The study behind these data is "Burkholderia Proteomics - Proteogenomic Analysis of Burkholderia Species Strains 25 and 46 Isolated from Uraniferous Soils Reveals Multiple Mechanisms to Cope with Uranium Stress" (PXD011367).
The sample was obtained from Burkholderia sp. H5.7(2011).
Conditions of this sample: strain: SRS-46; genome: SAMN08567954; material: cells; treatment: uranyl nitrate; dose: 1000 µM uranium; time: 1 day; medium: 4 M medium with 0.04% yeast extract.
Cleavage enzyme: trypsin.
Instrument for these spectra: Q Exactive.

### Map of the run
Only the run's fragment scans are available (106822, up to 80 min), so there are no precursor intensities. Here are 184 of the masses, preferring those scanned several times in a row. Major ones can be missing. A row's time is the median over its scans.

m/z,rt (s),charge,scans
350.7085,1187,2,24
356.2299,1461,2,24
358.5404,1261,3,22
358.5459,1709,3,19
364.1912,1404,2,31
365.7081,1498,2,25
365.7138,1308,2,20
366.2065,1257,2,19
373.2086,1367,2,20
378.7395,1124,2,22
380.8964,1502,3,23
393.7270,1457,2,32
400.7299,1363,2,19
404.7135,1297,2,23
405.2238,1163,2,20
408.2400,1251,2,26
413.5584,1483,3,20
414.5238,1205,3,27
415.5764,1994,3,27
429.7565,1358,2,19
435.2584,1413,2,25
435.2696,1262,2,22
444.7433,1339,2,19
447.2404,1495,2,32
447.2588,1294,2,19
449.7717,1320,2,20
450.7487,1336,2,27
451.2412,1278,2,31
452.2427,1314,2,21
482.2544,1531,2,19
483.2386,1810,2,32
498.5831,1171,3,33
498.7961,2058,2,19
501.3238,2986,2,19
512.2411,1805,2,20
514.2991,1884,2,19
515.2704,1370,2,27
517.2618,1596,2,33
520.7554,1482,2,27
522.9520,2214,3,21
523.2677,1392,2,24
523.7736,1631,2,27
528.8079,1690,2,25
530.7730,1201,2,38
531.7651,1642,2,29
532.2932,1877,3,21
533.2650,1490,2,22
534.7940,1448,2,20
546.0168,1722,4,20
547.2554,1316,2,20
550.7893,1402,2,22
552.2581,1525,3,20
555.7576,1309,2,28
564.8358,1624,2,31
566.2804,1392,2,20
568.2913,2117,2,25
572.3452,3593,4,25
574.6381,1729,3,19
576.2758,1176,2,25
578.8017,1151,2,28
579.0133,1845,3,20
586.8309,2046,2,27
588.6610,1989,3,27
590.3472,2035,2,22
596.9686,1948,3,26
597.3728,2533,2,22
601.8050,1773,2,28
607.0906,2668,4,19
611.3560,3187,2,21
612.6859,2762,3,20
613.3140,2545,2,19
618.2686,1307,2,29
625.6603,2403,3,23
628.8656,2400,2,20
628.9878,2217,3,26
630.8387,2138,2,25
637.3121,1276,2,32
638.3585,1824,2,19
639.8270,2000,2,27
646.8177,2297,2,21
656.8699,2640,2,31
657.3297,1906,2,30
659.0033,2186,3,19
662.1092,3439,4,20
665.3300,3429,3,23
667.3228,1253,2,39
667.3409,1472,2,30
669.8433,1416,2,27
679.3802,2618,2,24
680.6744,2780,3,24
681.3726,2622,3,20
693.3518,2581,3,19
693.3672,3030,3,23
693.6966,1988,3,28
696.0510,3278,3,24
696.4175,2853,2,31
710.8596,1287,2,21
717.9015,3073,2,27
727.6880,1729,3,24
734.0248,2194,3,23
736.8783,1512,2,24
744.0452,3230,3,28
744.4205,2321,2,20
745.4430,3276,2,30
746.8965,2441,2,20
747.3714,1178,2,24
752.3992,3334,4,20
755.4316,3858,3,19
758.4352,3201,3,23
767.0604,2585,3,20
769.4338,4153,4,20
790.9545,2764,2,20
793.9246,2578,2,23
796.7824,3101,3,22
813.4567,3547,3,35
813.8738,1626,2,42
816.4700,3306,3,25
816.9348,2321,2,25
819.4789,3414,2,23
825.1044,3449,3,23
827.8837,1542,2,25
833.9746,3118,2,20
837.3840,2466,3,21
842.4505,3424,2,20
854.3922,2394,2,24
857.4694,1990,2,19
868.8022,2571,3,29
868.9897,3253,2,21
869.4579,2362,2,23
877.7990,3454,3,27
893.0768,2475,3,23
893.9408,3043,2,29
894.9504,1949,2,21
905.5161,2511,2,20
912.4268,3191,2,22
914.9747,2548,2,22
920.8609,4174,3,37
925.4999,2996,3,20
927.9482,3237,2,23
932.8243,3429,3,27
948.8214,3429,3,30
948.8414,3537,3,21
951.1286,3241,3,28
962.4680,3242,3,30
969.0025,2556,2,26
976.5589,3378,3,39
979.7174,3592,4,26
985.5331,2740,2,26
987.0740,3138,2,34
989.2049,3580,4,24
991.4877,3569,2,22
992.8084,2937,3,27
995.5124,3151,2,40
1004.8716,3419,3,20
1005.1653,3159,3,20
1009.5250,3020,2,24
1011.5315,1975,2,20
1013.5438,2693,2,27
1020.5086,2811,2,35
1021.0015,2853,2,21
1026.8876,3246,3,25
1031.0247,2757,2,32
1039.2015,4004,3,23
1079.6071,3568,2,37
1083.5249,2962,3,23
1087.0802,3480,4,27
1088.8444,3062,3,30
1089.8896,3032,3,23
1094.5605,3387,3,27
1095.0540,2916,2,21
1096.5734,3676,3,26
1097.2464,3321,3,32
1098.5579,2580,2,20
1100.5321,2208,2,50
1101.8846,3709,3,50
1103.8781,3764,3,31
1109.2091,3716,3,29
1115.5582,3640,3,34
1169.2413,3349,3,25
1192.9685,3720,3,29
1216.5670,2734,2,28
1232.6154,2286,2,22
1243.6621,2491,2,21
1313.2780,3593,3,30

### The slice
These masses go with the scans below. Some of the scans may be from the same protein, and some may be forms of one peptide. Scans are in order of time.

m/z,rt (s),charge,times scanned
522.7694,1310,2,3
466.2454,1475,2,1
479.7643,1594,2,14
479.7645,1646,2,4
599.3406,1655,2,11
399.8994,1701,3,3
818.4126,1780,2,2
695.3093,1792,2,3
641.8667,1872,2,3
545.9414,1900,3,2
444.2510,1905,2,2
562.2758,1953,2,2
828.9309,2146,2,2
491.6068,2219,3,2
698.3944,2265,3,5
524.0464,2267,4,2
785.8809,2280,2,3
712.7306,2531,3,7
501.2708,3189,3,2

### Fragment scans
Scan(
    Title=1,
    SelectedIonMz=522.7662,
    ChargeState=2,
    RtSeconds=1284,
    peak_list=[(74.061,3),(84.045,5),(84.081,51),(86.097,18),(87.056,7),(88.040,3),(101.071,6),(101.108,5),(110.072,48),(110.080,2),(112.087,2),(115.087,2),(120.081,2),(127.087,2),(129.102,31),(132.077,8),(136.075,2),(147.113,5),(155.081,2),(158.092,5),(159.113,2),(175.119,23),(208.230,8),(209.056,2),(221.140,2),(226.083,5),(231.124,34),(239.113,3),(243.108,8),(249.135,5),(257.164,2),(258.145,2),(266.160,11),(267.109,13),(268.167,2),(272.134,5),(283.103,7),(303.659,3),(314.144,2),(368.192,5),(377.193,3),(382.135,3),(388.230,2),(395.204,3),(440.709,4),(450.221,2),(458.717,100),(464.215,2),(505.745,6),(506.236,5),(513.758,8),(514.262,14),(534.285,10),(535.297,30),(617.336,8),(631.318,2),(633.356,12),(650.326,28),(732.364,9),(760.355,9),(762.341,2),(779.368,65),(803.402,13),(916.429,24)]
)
Ranked matches:
* KHEDFVNR, probability 99%
Protein: PrkA AAA domain-containing protein (DM43_3556, A0AA88Z2D6, Burkholderia cepacia)
Labelled peaks: 84.045 [E-H2O immonium], 84.081 [K-NH3 immonium], 87.056 [N immonium], 88.040 [D immonium], 101.108 [a1], 110.072 [H immonium], 112.087 [R-NH3 immonium], 120.081 [F immonium], 158.092 [y1-NH3], 175.119 [y1], 239.113 [int(HE-CO)], 249.135 [b2-NH3], 266.160 [b2], 267.109 [int(HE)], 272.134 [y2-NH3], 377.193 [b3-H2O], 382.135 [int(HED)], 388.230 [y3], 395.204 [b3], 458.717 [y7 2+], 513.758 [precursor-H2O 2+], 535.297 [y4], 650.326 [y5], 762.341 [y6-NH3], 779.368 [y6], 916.429 [y7]

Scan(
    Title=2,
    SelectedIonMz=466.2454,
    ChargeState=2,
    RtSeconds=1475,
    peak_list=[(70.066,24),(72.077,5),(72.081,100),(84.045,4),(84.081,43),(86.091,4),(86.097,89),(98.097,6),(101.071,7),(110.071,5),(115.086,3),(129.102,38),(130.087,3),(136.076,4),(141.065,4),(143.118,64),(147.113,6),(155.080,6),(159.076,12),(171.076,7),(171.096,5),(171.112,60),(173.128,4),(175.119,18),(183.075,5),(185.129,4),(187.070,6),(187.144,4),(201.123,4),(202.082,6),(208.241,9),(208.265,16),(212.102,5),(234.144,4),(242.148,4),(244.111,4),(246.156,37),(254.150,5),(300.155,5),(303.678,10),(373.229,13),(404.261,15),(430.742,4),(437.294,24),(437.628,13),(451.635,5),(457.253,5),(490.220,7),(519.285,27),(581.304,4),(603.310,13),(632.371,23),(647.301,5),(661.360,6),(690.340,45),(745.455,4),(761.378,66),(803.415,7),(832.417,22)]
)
Ranked matches:
* VAASLEDAR, probability 99%
Protein: a variant or close relative of Chromosome partition protein Smc (smc_1, A0AAE8NAQ1, Burkholderia cepacia)
Labelled peaks: 72.081 [V immonium], 84.045 [E-H2O immonium], 86.097 [L/I immonium], 141.065 [int(AS-H2O)], 143.118 [a2], 159.076 [int(AS)], 171.112 [b2], 173.128 [int(SL-CO)], 175.119 [y1], 187.070 [int(DA)], 201.123 [int(SL)], 242.148 [b3], 246.156 [y2], 490.220 [y4], 603.310 [y5], 690.340 [y6], 761.378 [y7], 832.417 [y8]

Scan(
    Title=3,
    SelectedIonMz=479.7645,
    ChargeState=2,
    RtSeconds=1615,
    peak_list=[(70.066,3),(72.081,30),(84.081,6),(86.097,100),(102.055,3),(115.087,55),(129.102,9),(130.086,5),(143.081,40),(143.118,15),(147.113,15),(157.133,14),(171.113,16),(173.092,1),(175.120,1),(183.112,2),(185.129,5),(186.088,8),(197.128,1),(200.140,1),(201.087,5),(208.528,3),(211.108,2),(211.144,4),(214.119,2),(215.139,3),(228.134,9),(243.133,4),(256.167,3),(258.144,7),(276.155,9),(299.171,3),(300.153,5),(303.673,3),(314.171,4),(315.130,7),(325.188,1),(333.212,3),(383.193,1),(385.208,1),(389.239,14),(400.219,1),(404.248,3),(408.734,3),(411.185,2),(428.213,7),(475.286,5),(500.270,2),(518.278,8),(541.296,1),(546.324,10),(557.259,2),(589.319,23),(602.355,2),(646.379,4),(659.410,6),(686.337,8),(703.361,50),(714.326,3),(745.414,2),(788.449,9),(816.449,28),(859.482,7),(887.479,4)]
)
Ranked matches:
* AALNAELEK, probability 99%
Protein: PrkA AAA domain-containing protein (DM43_3556, A0AA88Z2D6, Burkholderia cepacia)
Labelled peaks: 84.081 [K-NH3 immonium], 86.097 [L/I immonium], 102.055 [E immonium], 115.087 [a2], 129.102 [y1-H2O], 130.086 [y1-NH3], 143.081 [b2], 147.113 [y1], 157.133 [int(AL-CO)], 173.092 [int(AE-CO)], 185.129 [int(AL)], 186.088 [int(NA)], 200.140 [int(LN-CO)], 201.087 [int(AE)], 215.139 [int(EL-CO)], 228.134 [int(LN)], 243.133 [int(EL)], 256.167 [b3], 258.144 [y2-H2O], 276.155 [y2], 299.171 [int(ALN)], 314.171 [int(AEL)], 315.130 [int(NAE)], 389.239 [y3], 428.213 [int(LNAE)], 500.270 [y4-H2O], 518.278 [y4], 589.319 [y5], 686.337 [y6-NH3], 703.361 [y6], 816.449 [y7], 887.479 [y8]

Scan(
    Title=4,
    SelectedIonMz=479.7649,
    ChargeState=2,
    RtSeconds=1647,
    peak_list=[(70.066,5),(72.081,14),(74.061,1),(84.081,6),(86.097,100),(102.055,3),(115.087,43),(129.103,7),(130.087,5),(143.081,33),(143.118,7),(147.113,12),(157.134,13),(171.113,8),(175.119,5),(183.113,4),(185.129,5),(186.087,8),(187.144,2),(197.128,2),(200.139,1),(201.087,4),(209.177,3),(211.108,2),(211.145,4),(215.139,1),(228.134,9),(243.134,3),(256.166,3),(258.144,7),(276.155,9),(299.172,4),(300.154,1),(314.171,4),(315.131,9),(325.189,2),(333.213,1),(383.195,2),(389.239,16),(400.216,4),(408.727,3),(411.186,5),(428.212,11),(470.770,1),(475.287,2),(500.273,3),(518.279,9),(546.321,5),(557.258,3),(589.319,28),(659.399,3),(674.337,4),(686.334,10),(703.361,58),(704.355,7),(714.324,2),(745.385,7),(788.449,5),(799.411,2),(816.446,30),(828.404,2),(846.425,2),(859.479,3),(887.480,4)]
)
The same precursor as scan 3. Shared peaks include that scan's y1, y2, y3, y4, y5, y6, y7 and y8.
Ranked matches:
* AALNAELEK, probability 99%
Protein: PrkA AAA domain-containing protein (DM43_3556, A0AA88Z2D6, Burkholderia cepacia)
Labelled peaks: 84.081 [K-NH3 immonium], 86.097 [L/I immonium], 102.055 [E immonium], 115.087 [a2], 129.103 [y1-H2O], 130.087 [y1-NH3], 143.081 [b2], 147.113 [y1], 157.134 [int(AL-CO)], 185.129 [int(AL)], 186.087 [int(NA)], 200.139 [int(LN-CO)], 201.087 [int(AE)], 215.139 [int(EL-CO)], 228.134 [int(LN)], 243.134 [int(EL)], 256.166 [b3], 258.144 [y2-H2O], 276.155 [y2], 299.172 [int(ALN)], 314.171 [int(AEL)], 315.131 [int(NAE)], 389.239 [y3], 400.216 [y7-NH3 2+], 408.727 [y7 2+], 428.212 [int(LNAE)], 500.273 [y4-H2O], 518.279 [y4], 589.319 [y5], 686.334 [y6-NH3], 703.361 [y6], 816.446 [y7], 887.480 [y8]

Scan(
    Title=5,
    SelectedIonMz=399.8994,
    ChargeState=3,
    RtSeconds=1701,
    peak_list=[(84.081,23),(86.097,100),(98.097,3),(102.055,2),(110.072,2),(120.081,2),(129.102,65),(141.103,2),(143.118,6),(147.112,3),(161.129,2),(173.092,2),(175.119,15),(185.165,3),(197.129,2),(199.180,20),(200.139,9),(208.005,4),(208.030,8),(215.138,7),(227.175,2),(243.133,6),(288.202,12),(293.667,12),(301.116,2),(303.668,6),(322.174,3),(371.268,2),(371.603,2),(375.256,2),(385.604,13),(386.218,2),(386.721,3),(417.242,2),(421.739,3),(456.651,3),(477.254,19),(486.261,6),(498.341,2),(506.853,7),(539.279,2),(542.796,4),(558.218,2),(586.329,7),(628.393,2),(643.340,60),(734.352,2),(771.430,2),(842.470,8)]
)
Ranked matches:
* LIEAKPEELR, probability 50%
* IIEAKPEELR, probability 50%
Protein: Chromosome partition protein Smc (smc_1, A0AAE8NAQ1, Burkholderia cepacia)
Labelled peaks under the best match: 84.081 [K-NH3 immonium], 86.097 [L/I immonium], 102.055 [E immonium], 175.119 [y1], 199.180 [a2], 200.139 [int(AK)], 215.138 [int(IE-CO)], 227.175 [b2], 243.133 [int(IE)], 288.202 [y2], 322.174 [y5 2+], 386.218 [y6 2+], 417.242 [y3], 421.739 [y7 2+], 477.254 [y8-H2O 2+], 486.261 [y8 2+], 542.796 [y9 2+], 643.340 [y5], 771.430 [y6], 842.470 [y7]

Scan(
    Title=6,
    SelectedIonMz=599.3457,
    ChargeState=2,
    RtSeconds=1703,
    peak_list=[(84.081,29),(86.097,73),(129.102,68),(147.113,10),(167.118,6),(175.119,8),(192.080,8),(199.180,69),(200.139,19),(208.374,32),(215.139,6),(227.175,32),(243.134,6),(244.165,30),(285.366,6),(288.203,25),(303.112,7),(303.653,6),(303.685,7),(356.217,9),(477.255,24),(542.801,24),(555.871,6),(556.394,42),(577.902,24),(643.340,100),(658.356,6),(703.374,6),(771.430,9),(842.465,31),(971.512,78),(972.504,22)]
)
Ranked matches:
* LIEAKPEELR, probability 50%
* IIEAKPEELR, probability 50%
Protein: Chromosome partition protein Smc (smc_1, A0AAE8NAQ1, Burkholderia cepacia)
Labelled peaks under the best match: 84.081 [K-NH3 immonium], 86.097 [L/I immonium], 175.119 [y1], 199.180 [a2], 200.139 [int(AK)], 215.139 [int(IE-CO)], 227.175 [b2], 243.134 [int(IE)], 288.203 [y2], 356.217 [b3], 477.255 [y8-H2O 2+], 542.801 [y9 2+], 643.340 [y5], 771.430 [y6], 842.465 [y7], 971.512 [y8]

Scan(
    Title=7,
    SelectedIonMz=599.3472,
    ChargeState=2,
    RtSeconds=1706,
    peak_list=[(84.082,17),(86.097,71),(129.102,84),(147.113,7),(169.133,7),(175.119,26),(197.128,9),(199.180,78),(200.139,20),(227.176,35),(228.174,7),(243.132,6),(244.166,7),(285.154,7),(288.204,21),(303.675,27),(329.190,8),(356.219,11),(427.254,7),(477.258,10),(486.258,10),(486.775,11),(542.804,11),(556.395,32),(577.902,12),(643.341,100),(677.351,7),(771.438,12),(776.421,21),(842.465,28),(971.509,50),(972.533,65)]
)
Ranked matches:
* LIEAKPEELR, probability 50%
* IIEAKPEELR, probability 50%
Protein: Chromosome partition protein Smc (smc_1, A0AAE8NAQ1, Burkholderia cepacia)
Labelled peaks under the best match: 84.082 [K-NH3 immonium], 86.097 [L/I immonium], 175.119 [y1], 199.180 [a2], 200.139 [int(AK)], 227.176 [b2], 243.132 [int(IE)], 288.204 [y2], 356.219 [b3], 427.254 [b4], 477.258 [y8-H2O 2+], 486.258 [y8 2+], 542.804 [y9 2+], 643.341 [y5], 771.438 [y6], 842.465 [y7], 971.509 [y8]

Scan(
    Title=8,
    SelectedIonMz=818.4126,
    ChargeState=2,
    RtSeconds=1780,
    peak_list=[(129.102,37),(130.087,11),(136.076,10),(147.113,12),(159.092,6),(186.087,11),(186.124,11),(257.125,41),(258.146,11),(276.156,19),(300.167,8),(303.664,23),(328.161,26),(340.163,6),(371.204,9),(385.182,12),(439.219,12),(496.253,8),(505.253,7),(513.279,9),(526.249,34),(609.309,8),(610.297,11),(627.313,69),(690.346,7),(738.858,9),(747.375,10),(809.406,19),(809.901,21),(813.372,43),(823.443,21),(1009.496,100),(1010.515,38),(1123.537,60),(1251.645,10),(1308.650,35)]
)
Ranked matches:
* AANAGKNPVWTSYEK, probability 99%
Protein: PrkA AAA domain-containing protein (DM43_3556, A0AA88Z2D6, Burkholderia cepacia)
Labelled peaks: 129.102 [y1-H2O], 130.087 [y1-NH3], 136.076 [Y immonium], 147.113 [y1], 159.092 [W immonium], 186.087 [int(AN)], 186.124 [int(GK)], 257.125 [b3], 258.146 [y2-H2O], 276.156 [y2], 300.167 [a4], 328.161 [b4], 371.204 [int(NAGK)], 385.182 [b5], 439.219 [y3], 496.253 [b6-NH3], 505.253 [y8 2+], 513.279 [b6], 526.249 [y4], 609.309 [b7-H2O], 610.297 [b7-NH3], 627.313 [b7], 690.346 [y12 2+], 738.858 [y13-NH3 2+], 747.375 [y13 2+], 809.406 [precursor-H2O 2+], 809.901 [precursor-NH3 2+], 813.372 [y6], 823.443 [b9], 1009.496 [y8], 1123.537 [y9], 1251.645 [y10], 1308.650 [y11]

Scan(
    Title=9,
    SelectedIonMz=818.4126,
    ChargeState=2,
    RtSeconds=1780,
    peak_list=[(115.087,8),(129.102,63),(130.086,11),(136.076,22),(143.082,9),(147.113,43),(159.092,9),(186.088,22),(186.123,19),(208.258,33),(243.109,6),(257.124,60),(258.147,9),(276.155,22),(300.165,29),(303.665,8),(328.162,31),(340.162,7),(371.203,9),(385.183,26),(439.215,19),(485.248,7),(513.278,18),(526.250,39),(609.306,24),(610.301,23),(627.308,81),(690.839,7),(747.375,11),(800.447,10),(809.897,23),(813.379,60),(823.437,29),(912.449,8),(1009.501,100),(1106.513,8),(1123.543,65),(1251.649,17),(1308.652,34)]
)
The same precursor as scan 8 and at about the same time. Shared peaks include that scan's y3, y4, y6, y8, y9, y10, y11 and y13 2+.
Ranked matches:
* AANAGKNPVWTSYEK, probability 99%
Protein: PrkA AAA domain-containing protein (DM43_3556, A0AA88Z2D6, Burkholderia cepacia)
Labelled peaks: 115.087 [a2], 129.102 [y1-H2O], 130.086 [y1-NH3], 136.076 [Y immonium], 143.082 [b2], 147.113 [y1], 159.092 [W immonium], 186.088 [int(AN)], 186.123 [int(GK)], 243.109 [int(NAG)], 257.124 [b3], 258.147 [y2-H2O], 276.155 [y2], 300.165 [a4], 328.162 [b4], 371.203 [int(NAGK)], 385.183 [b5], 439.215 [y3], 513.278 [b6], 526.250 [y4], 609.306 [b7-H2O], 610.301 [b7-NH3], 627.308 [y5], 747.375 [y13 2+], 809.897 [precursor-NH3 2+], 813.379 [y6], 823.437 [b9], 912.449 [y7], 1009.501 [y8], 1106.513 [y9-NH3], 1123.543 [y9], 1251.649 [y10], 1308.652 [y11]

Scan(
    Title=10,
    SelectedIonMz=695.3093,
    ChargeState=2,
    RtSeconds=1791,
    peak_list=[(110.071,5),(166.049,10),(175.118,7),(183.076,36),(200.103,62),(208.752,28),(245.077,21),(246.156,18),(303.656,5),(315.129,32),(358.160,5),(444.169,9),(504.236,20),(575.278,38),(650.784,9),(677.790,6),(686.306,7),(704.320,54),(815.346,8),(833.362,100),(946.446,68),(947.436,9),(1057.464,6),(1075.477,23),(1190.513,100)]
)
Ranked matches:
* AQDELEEAEEAR, probability 99%
Protein: Chromosome partition protein Smc (smc_1, A0AAE8NAQ1, Burkholderia cepacia)
Labelled peaks: 175.118 [y1], 183.076 [b2-NH3], 200.103 [b2], 245.077 [int(DE)], 246.156 [y2], 315.129 [b3], 358.160 [int(DEL)], 444.169 [b4], 504.236 [y4], 575.278 [y5], 650.784 [y11-H2O 2+], 704.320 [y6], 815.346 [b7], 833.362 [y7], 946.446 [y8], 1190.513 [y10]

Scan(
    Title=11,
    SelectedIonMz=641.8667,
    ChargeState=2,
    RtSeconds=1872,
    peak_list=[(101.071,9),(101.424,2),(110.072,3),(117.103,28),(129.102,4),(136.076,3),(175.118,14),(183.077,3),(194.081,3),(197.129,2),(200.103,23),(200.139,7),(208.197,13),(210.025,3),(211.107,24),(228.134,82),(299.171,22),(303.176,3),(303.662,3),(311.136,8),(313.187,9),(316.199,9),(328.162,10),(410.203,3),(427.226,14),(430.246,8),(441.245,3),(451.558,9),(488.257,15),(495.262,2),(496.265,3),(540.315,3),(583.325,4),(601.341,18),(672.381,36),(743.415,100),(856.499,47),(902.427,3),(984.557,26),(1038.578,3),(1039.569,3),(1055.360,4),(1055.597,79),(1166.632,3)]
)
Ranked matches:
* VQAQIAALNAQR, probability 99%
Protein: Chromosome partition protein Smc (smc_1, A0AAE8NAQ1, Burkholderia cepacia)
Labelled peaks: 101.071 [Q immonium], 175.118 [y1], 200.103 [int(QA)], 200.139 [a2], 211.107 [b2-NH3], 228.134 [b2], 299.171 [b3], 303.176 [y2], 313.187 [int(AQI)], 328.162 [int(QAQ)], 410.203 [b4-NH3], 427.226 [b4], 441.245 [int(QAQI)], 488.257 [y4], 540.315 [b5], 601.341 [y5], 672.381 [y6], 743.415 [y7], 856.499 [y8], 984.557 [y9], 1055.597 [y10], 1166.632 [y11-NH3]

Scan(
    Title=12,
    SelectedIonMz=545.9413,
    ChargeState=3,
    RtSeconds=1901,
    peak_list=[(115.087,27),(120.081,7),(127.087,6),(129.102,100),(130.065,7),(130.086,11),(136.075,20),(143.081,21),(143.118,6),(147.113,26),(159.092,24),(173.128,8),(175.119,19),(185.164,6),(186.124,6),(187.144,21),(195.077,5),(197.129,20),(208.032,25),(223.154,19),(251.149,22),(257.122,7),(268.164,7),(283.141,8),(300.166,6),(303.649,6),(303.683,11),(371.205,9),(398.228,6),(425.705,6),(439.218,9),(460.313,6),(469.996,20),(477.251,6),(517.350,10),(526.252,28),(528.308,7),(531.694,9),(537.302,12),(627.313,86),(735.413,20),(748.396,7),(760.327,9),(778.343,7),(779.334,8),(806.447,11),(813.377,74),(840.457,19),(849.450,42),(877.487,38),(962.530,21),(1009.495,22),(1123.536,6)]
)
Same neutral mass as scan 8, at another charge, but 2 min later. Shared peaks include that scan's b3, b7, y1, y3, y4, y6, y8 and y9.
Ranked matches:
* AANAGKNPVWTSYEK, probability 99%
Protein: PrkA AAA domain-containing protein (DM43_3556, A0AA88Z2D6, Burkholderia cepacia)
Labelled peaks: 115.087 [a2], 129.102 [y1-H2O], 130.086 [y1-NH3], 136.075 [Y immonium], 143.081 [b2], 147.113 [y1], 159.092 [W immonium], 257.122 [b3], 300.166 [int(GKN)], 371.205 [int(NAGK)], 439.218 [y3], 526.252 [y4], 627.313 [b7], 813.377 [y6], 1009.495 [y8], 1123.536 [y9]

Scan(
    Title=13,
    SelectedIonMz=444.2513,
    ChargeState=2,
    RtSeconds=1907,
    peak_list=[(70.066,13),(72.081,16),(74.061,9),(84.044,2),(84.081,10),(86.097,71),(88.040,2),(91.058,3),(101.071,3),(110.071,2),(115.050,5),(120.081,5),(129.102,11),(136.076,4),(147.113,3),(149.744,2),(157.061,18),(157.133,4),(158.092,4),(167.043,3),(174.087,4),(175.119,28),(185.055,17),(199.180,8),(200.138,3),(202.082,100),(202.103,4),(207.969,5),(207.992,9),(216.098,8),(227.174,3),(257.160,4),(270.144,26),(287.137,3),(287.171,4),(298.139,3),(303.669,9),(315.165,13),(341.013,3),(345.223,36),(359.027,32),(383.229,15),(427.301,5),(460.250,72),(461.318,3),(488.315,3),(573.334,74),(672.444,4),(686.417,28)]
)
Ranked matches:
* SNIIDAVR, probability 99%
Protein: Chromosome partition protein Smc (smc_1, A0AAE8NAQ1, Burkholderia cepacia)
Labelled peaks: 72.081 [V immonium], 86.097 [L/I immonium], 88.040 [D immonium], 158.092 [y1-NH3], 174.087 [a2], 175.119 [y1], 185.055 [b2-NH3], 199.180 [int(II-CO)], 202.082 [b2], 227.174 [int(II)], 257.160 [y2-NH3], 287.171 [y5 2+], 298.139 [b3-NH3], 315.165 [b3], 345.223 [y3], 460.250 [y4], 573.334 [y5], 686.417 [y6]

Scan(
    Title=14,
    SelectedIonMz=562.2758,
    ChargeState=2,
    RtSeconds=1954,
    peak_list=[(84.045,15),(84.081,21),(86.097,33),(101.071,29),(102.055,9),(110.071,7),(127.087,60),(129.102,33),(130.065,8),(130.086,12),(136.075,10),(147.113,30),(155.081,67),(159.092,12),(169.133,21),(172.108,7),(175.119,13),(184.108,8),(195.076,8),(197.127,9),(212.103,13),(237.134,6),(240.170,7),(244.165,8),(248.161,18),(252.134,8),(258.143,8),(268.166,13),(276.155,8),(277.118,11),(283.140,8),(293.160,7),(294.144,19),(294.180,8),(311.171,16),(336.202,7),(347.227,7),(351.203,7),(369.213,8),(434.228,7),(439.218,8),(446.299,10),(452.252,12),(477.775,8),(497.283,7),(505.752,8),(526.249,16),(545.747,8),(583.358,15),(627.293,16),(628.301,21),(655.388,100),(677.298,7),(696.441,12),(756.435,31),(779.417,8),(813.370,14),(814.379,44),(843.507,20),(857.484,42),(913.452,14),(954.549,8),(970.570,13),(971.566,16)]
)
Compared with scan 12, this peptide measures about 512.27 Da lighter. Recurring here: that scan's y1, y3, y4 and y6.
Ranked matches:
* NPVWTSYEK, probability 99%
Protein: PrkA AAA domain-containing protein (DM43_3556, A0AA88Z2D6, Burkholderia cepacia)
Labelled peaks: 84.045 [E-H2O immonium], 84.081 [K-NH3 immonium], 102.055 [E immonium], 129.102 [y1-H2O], 130.086 [y1-NH3], 136.075 [Y immonium], 147.113 [y1], 159.092 [W immonium], 184.108 [a2], 195.076 [b2-NH3], 212.103 [b2], 258.143 [y2-H2O], 276.155 [y2], 293.160 [b3-H2O], 294.144 [b3-NH3], 311.171 [b3], 439.218 [y3], 526.249 [y4], 627.293 [y5], 813.370 [y6]

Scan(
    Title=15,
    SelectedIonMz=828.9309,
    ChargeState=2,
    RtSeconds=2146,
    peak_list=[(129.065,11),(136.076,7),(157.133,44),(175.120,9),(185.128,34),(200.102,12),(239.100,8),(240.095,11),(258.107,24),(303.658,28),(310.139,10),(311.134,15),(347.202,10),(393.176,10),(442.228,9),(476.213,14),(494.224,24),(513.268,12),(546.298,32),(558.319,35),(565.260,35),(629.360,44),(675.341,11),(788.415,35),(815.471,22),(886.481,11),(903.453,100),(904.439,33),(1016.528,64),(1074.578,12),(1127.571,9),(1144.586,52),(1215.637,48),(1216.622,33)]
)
Ranked matches:
* AIEQAQIDLEAQT(fo)AK, probability 85%
* none of these, probability 15%
Protein: Chromosome partition protein Smc (smc_1, A0AAE8NAQ1, Burkholderia cepacia)
Labelled peaks: 157.133 [a2], 185.128 [b2], 200.102 [int(QA)], 258.107 [int(EQ)], 442.228 [b4], 513.268 [b5], 546.298 [y5], 675.341 [y6], 788.415 [y7], 903.453 [y8], 1016.528 [y9], 1127.571 [y10-NH3], 1144.586 [y10], 1215.637 [y11]

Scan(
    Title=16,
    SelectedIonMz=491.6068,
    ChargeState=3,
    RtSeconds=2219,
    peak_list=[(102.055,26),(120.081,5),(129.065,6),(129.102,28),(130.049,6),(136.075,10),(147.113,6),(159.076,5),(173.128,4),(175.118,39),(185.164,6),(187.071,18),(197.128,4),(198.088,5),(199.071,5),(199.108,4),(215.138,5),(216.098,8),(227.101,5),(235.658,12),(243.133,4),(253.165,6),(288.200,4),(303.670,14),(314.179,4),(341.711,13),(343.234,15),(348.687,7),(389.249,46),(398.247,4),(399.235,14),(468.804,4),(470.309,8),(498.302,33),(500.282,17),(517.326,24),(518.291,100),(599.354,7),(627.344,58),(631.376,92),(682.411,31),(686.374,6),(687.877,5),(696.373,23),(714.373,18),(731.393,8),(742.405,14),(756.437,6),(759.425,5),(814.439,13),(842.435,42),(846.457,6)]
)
Ranked matches:
* LREVESQLETLR, probability 99%
Protein: a variant or close relative of Chromosome partition protein Smc (smc_1, A0AAE8NAQ1, Burkholderia cepacia)
Labelled peaks: 102.055 [E immonium], 175.118 [y1], 197.128 [int(TL-H2O)], 198.088 [int(SQ-H2O)], 215.138 [int(TL)], 216.098 [int(SQ)], 243.133 [int(LE)], 253.165 [b2-NH3], 288.200 [y2], 314.179 [b5 2+], 348.687 [b6-H2O 2+], 389.249 [y3], 399.235 [b3], 470.309 [a4], 498.302 [b4], 500.282 [y4-H2O], 518.291 [y4], 627.344 [b5], 631.376 [y5], 696.373 [b6-H2O], 714.373 [b6], 742.405 [y6-NH3], 759.425 [y6], 814.439 [a7], 842.435 [b7], 846.457 [y7]

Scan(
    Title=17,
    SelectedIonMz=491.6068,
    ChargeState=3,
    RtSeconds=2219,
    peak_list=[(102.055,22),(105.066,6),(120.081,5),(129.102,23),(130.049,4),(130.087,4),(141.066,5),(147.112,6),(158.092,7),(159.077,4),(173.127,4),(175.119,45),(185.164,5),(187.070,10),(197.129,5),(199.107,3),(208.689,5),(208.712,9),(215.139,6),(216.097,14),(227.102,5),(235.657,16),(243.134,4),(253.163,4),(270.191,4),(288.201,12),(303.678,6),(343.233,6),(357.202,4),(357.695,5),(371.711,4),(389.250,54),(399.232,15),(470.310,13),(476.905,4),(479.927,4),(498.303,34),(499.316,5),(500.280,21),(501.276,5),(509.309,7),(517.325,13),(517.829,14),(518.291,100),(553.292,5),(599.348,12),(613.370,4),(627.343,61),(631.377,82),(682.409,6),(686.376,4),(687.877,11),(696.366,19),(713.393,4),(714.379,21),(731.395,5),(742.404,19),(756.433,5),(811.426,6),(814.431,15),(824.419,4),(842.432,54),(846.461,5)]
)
Same precursor as scan 16 and at about the same time. Recurring here: that scan's b6, b7, y1, y2, y3, y4, y5 and y7.
Ranked matches:
* LREVESQLETLR, probability 99%
Protein: a variant or close relative of Chromosome partition protein Smc (smc_1, A0AAE8NAQ1, Burkholderia cepacia)
Labelled peaks: 102.055 [E immonium], 158.092 [y1-NH3], 175.119 [y1], 197.129 [int(TL-H2O)], 215.139 [int(TL)], 216.097 [int(SQ)], 243.134 [int(LE)], 253.163 [b2-NH3], 270.191 [b2], 288.201 [y2], 357.695 [b6 2+], 371.711 [y6-NH3 2+], 389.250 [y3], 399.232 [b3], 470.310 [a4], 498.303 [b4], 500.280 [y4-H2O], 518.291 [y4], 599.348 [a5], 613.370 [y5-H2O], 627.343 [b5], 631.377 [y5], 686.376 [a6], 696.366 [b6-H2O], 714.379 [b6], 742.404 [y6-NH3], 824.419 [b7-H2O], 842.432 [b7], 846.461 [y7]

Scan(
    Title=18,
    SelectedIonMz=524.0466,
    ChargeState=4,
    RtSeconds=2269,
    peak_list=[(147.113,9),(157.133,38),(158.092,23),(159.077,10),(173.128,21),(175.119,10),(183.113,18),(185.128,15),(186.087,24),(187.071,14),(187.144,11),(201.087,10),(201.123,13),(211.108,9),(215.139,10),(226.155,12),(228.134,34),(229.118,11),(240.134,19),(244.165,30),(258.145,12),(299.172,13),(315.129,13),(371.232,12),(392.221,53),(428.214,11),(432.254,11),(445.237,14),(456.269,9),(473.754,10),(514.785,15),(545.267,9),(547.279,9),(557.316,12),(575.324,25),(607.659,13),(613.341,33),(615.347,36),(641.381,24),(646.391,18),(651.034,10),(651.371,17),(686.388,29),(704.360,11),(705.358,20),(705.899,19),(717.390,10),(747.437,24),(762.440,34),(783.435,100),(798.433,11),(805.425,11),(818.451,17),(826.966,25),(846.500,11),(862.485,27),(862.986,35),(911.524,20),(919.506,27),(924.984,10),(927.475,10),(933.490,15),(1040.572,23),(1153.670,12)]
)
Ranked matches:
* AALNAELEKIEKPAGISNPK, probability 99%
Protein: PrkA AAA domain-containing protein (DM43_3556, A0AA88Z2D6, Burkholderia cepacia)
Labelled peaks: 147.113 [y1], 157.133 [int(AL-CO)], 158.092 [int(NA-CO)], 173.128 [int(IS-CO)], 183.113 [int(IS-H2O)], 185.128 [int(AL)], 186.087 [int(NA)], 201.087 [int(AE)], 201.123 [int(IS)], 226.155 [y2-H2O], 228.134 [int(LN)], 240.134 [int(EK-H2O)], 244.165 [y2], 258.145 [int(EK)], 299.172 [y6-H2O 2+], 315.129 [int(NAE)], 371.232 [int(LEK)], 392.221 [y8 2+], 428.214 [y4-NH3], 445.237 [y4], 456.269 [y9 2+], 575.324 [y16 3+], 613.341 [y17 3+], 615.347 [y6], 641.381 [y12 2+], 651.034 [y18 3+], 651.371 [y18 3+ isotope], 686.388 [y7], 705.899 [y13 2+], 762.440 [y14 2+], 783.435 [y8], 818.451 [y15-NH3 2+], 826.966 [y15 2+], 862.485 [y16 2+], 862.986 [y16 2+ isotope], 911.524 [y9], 919.506 [y17 2+], 1040.572 [y10], 1153.670 [y11]

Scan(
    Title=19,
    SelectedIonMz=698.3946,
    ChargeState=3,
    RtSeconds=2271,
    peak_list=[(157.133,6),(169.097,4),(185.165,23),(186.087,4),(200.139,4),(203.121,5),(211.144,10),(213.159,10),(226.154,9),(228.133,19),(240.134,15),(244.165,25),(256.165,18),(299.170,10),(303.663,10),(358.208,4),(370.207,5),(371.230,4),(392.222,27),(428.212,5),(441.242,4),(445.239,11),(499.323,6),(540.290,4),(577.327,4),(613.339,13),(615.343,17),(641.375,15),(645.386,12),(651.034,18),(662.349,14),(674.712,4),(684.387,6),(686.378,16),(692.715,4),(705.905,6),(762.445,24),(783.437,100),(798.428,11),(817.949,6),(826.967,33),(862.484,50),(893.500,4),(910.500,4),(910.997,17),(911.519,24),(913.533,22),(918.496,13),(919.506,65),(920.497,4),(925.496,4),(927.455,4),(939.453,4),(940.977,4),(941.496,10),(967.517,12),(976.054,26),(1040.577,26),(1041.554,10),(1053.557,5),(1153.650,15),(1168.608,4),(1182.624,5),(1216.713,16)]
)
The same neutral mass as scan 18, at another charge and at about the same time. Shared peaks include that scan's y12 2+, y13 2+, y14 2+, y15 2+, y16 2+, y17 2+, y17 3+ and y18 3+.
Ranked matches:
* AALNAELEKIEKPAGISNPK, probability 99%
Protein: PrkA AAA domain-containing protein (DM43_3556, A0AA88Z2D6, Burkholderia cepacia)
Labelled peaks: 169.097 [int(PA)], 186.087 [int(NA)], 200.139 [int(LN-CO)], 226.154 [y2-H2O], 228.133 [int(LN)], 244.165 [y2], 256.165 [b3], 299.170 [y6-H2O 2+], 358.208 [y3], 370.207 [b4], 371.230 [int(LEK)], 392.222 [y8 2+], 428.212 [y4-NH3], 441.242 [b5], 445.239 [y4], 499.323 [int(KIEK)], 577.327 [y11 2+], 613.339 [y17 3+], 615.343 [y6], 641.375 [y12 2+], 651.034 [y18 3+], 674.712 [y19 3+], 686.378 [y7], 692.715 [precursor-NH3 3+], 705.905 [y13 2+], 762.445 [y14 2+], 783.437 [y8], 817.949 [y15-H2O 2+], 826.967 [y15 2+], 862.484 [y16 2+], 910.500 [y17-H2O 2+], 910.997 [y17-NH3 2+], 911.519 [y9], 919.506 [y17 2+], 925.496 [b18 2+], 967.517 [y18-NH3 2+], 976.054 [y18 2+], 1040.577 [y10], 1153.650 [y11], 1182.624 [b11]

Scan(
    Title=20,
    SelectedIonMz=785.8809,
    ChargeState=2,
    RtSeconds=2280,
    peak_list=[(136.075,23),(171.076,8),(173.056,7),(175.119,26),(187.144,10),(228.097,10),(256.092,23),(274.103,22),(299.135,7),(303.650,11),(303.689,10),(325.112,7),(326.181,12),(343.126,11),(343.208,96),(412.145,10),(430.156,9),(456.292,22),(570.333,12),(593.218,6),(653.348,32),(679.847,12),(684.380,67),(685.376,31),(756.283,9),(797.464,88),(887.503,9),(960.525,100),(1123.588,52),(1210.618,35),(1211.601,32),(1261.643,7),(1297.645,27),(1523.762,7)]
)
Ranked matches:
* DGTSSYYINNLPAR, probability 99%
Protein: Chromosome partition protein Smc (smc_1, A0AAE8NAQ1, Burkholderia cepacia)
Labelled peaks: 136.075 [Y immonium], 173.056 [b2], 175.119 [y1], 256.092 [b3-H2O], 274.103 [b3], 326.181 [y3-NH3], 343.126 [b4-H2O], 343.208 [y3], 430.156 [b5-H2O], 456.292 [y4], 570.333 [y5], 593.218 [b6-H2O], 684.380 [y6], 756.283 [b7-H2O], 797.464 [y7], 960.525 [y8], 1123.588 [y9], 1210.618 [y10], 1297.645 [y11]

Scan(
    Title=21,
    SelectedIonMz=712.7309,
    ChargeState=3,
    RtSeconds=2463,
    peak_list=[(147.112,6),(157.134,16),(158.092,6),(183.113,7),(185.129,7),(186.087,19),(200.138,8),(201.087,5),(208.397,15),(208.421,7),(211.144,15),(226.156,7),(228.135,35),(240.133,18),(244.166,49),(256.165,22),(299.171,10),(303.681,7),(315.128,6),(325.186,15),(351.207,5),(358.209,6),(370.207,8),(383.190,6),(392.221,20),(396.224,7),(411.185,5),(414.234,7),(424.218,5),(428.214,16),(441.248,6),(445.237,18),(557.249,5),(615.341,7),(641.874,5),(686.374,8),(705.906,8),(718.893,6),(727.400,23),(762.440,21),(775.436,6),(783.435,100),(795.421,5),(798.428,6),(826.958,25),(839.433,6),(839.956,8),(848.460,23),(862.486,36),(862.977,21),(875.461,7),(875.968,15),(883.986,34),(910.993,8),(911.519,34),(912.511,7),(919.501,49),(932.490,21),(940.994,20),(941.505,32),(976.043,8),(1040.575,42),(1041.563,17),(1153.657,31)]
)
Against scan 19, this peptide measures about 43.01 Da heavier. Shared peaks include that scan's y4, y6, y7, y8, y8 2+, y9, y10 and y11. Moved by the same mass, divided by the ion's charge: scan 19's y13 2+ to 727.400, y15 2+ to 848.460, y16 2+ to 883.986, y17 2+ to 940.994.
Ranked matches:
* AALNAELEK(carb)IEKPAGISNPK, probability 80%
* (carb)-AALNAELEKIEKPAGISNPK, probability 5%
* none of these, probability 15%
Protein: PrkA AAA domain-containing protein (DM43_3556, A0AA88Z2D6, Burkholderia cepacia)
Labelled peaks under the best match: 147.112 [y1], 157.134 [int(AL-CO)], 158.092 [int(NA-CO)], 185.129 [int(AL)], 186.087 [int(NA)], 200.138 [int(LN-CO)], 201.087 [int(AE)], 226.156 [y2-H2O], 228.135 [int(LN)], 244.166 [y2], 256.165 [b3], 299.171 [y6-H2O 2+], 315.128 [int(NAE)], 358.209 [y3], 370.207 [b4], 392.221 [y8 2+], 396.224 [int(LEK(carb)-H2O)], 414.234 [int(LEK(carb))], 424.218 [b5-NH3], 428.214 [y4-NH3], 441.248 [b5], 445.237 [y4], 615.341 [y6], 686.374 [y7], 718.893 [y13-NH3 2+], 727.400 [y13 2+], 775.436 [y14-NH3 2+], 783.435 [y8], 839.956 [y15-NH3 2+], 848.460 [y15 2+], 875.461 [y16-NH3 2+], 883.986 [y16 2+], 911.519 [y9], 932.490 [y17-NH3 2+], 940.994 [y17 2+], 1040.575 [y10], 1153.657 [y11]

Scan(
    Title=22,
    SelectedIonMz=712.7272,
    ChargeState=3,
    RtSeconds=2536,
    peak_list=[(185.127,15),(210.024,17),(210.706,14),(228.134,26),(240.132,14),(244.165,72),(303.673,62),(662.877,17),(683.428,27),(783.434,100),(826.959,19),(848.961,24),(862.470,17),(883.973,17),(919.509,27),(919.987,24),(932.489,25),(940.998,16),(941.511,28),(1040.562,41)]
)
Ranked matches:
* AALNAELEK(carb)IEKPAGISNPK, probability 35%
* none of these, probability 65%
Protein: PrkA AAA domain-containing protein (DM43_3556, A0AA88Z2D6, Burkholderia cepacia), if the peptide is right
Labelled peaks: 185.127 [int(AL)], 228.134 [int(LN)], 244.165 [y2], 662.877 [y12 2+], 783.434 [y8], 883.973 [y16 2+], 932.489 [y17-NH3 2+], 940.998 [y17 2+], 1040.562 [y10]

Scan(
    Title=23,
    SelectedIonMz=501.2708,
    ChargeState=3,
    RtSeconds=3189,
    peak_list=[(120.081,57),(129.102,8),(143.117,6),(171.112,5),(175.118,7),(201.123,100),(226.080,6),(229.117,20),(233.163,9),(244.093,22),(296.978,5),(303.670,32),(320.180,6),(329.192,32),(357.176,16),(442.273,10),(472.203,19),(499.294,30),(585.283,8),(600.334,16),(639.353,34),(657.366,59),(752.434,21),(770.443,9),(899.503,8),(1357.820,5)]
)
Ranked matches:
* DIQDIFLGTGLGPR, probability 99%
Protein: Chromosome partition protein Smc (smc_1, A0AAE8NAQ1, Burkholderia cepacia)
Labelled peaks: 120.081 [F immonium], 143.117 [int(LG-CO)], 171.112 [int(LG)], 175.118 [y1], 201.123 [a2], 229.117 [b2], 244.093 [int(QD)], 320.180 [y7-H2O 2+], 329.192 [y3], 357.176 [b3], 442.273 [y4], 472.203 [b4], 499.294 [y5], 585.283 [b5], 600.334 [y6], 639.353 [y7-H2O], 657.366 [y7], 752.434 [y8-H2O], 770.443 [y8], 899.503 [y9-H2O]

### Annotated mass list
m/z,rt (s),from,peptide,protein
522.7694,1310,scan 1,KHEDFVNR,PrkA AAA domain-containing protein (A0AA88Z2D6)
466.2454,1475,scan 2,VAASLEDAR,a variant or close relative of Chromosome partition protein Smc (A0AAE8NAQ1)
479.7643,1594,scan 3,AALNAELEK,PrkA AAA domain-containing protein (A0AA88Z2D6)
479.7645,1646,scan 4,AALNAELEK,PrkA AAA domain-containing protein (A0AA88Z2D6)
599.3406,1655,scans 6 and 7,LIEAKPEELR (I or L uncertain),Chromosome partition protein Smc (A0AAE8NAQ1)
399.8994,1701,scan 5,LIEAKPEELR (I or L uncertain),Chromosome partition protein Smc (A0AAE8NAQ1)
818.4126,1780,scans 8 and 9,AANAGKNPVWTSYEK,PrkA AAA domain-containing protein (A0AA88Z2D6)
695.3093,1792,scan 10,AQDELEEAEEAR,Chromosome partition protein Smc (A0AAE8NAQ1)
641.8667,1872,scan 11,VQAQIAALNAQR,Chromosome partition protein Smc (A0AAE8NAQ1)
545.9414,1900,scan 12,AANAGKNPVWTSYEK,PrkA AAA domain-containing protein (A0AA88Z2D6)
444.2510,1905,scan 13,SNIIDAVR,Chromosome partition protein Smc (A0AAE8NAQ1)
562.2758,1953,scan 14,NPVWTSYEK,PrkA AAA domain-containing protein (A0AA88Z2D6)
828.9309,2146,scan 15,AIEQAQIDLEAQT(fo)AK,Chromosome partition protein Smc (A0AAE8NAQ1)
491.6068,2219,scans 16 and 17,LREVESQLETLR,a variant or close relative of Chromosome partition protein Smc (A0AAE8NAQ1)
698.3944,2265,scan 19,AALNAELEKIEKPAGISNPK,PrkA AAA domain-containing protein (A0AA88Z2D6)
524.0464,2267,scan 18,AALNAELEKIEKPAGISNPK,PrkA AAA domain-containing protein (A0AA88Z2D6)
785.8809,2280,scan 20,DGTSSYYINNLPAR,Chromosome partition protein Smc (A0AAE8NAQ1)
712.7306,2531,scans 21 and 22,AALNAELEK(carb)IEKPAGISNPK (site uncertain),PrkA AAA domain-containing protein (A0AA88Z2D6)
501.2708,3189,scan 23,DIQDIFLGTGLGPR,Chromosome partition protein Smc (A0AAE8NAQ1)

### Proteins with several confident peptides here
- Scans 1, 3, 4, 8, 9, 12, 14, 18, 19 and 21: 5 peptides of PrkA AAA domain-containing protein (DM43_3556, A0AA88Z2D6, Burkholderia cepacia). These scans cover residues 527-546, 561-575 and 608-615 of its 640 residues. Scan 22 may belong here too.
- Scans 2, 5, 6, 7, 10, 11, 13, 15, 16, 17, 20 and 23: 9 peptides of Chromosome partition protein Smc (smc_1, A0AAE8NAQ1, Burkholderia cepacia) or of its close relatives.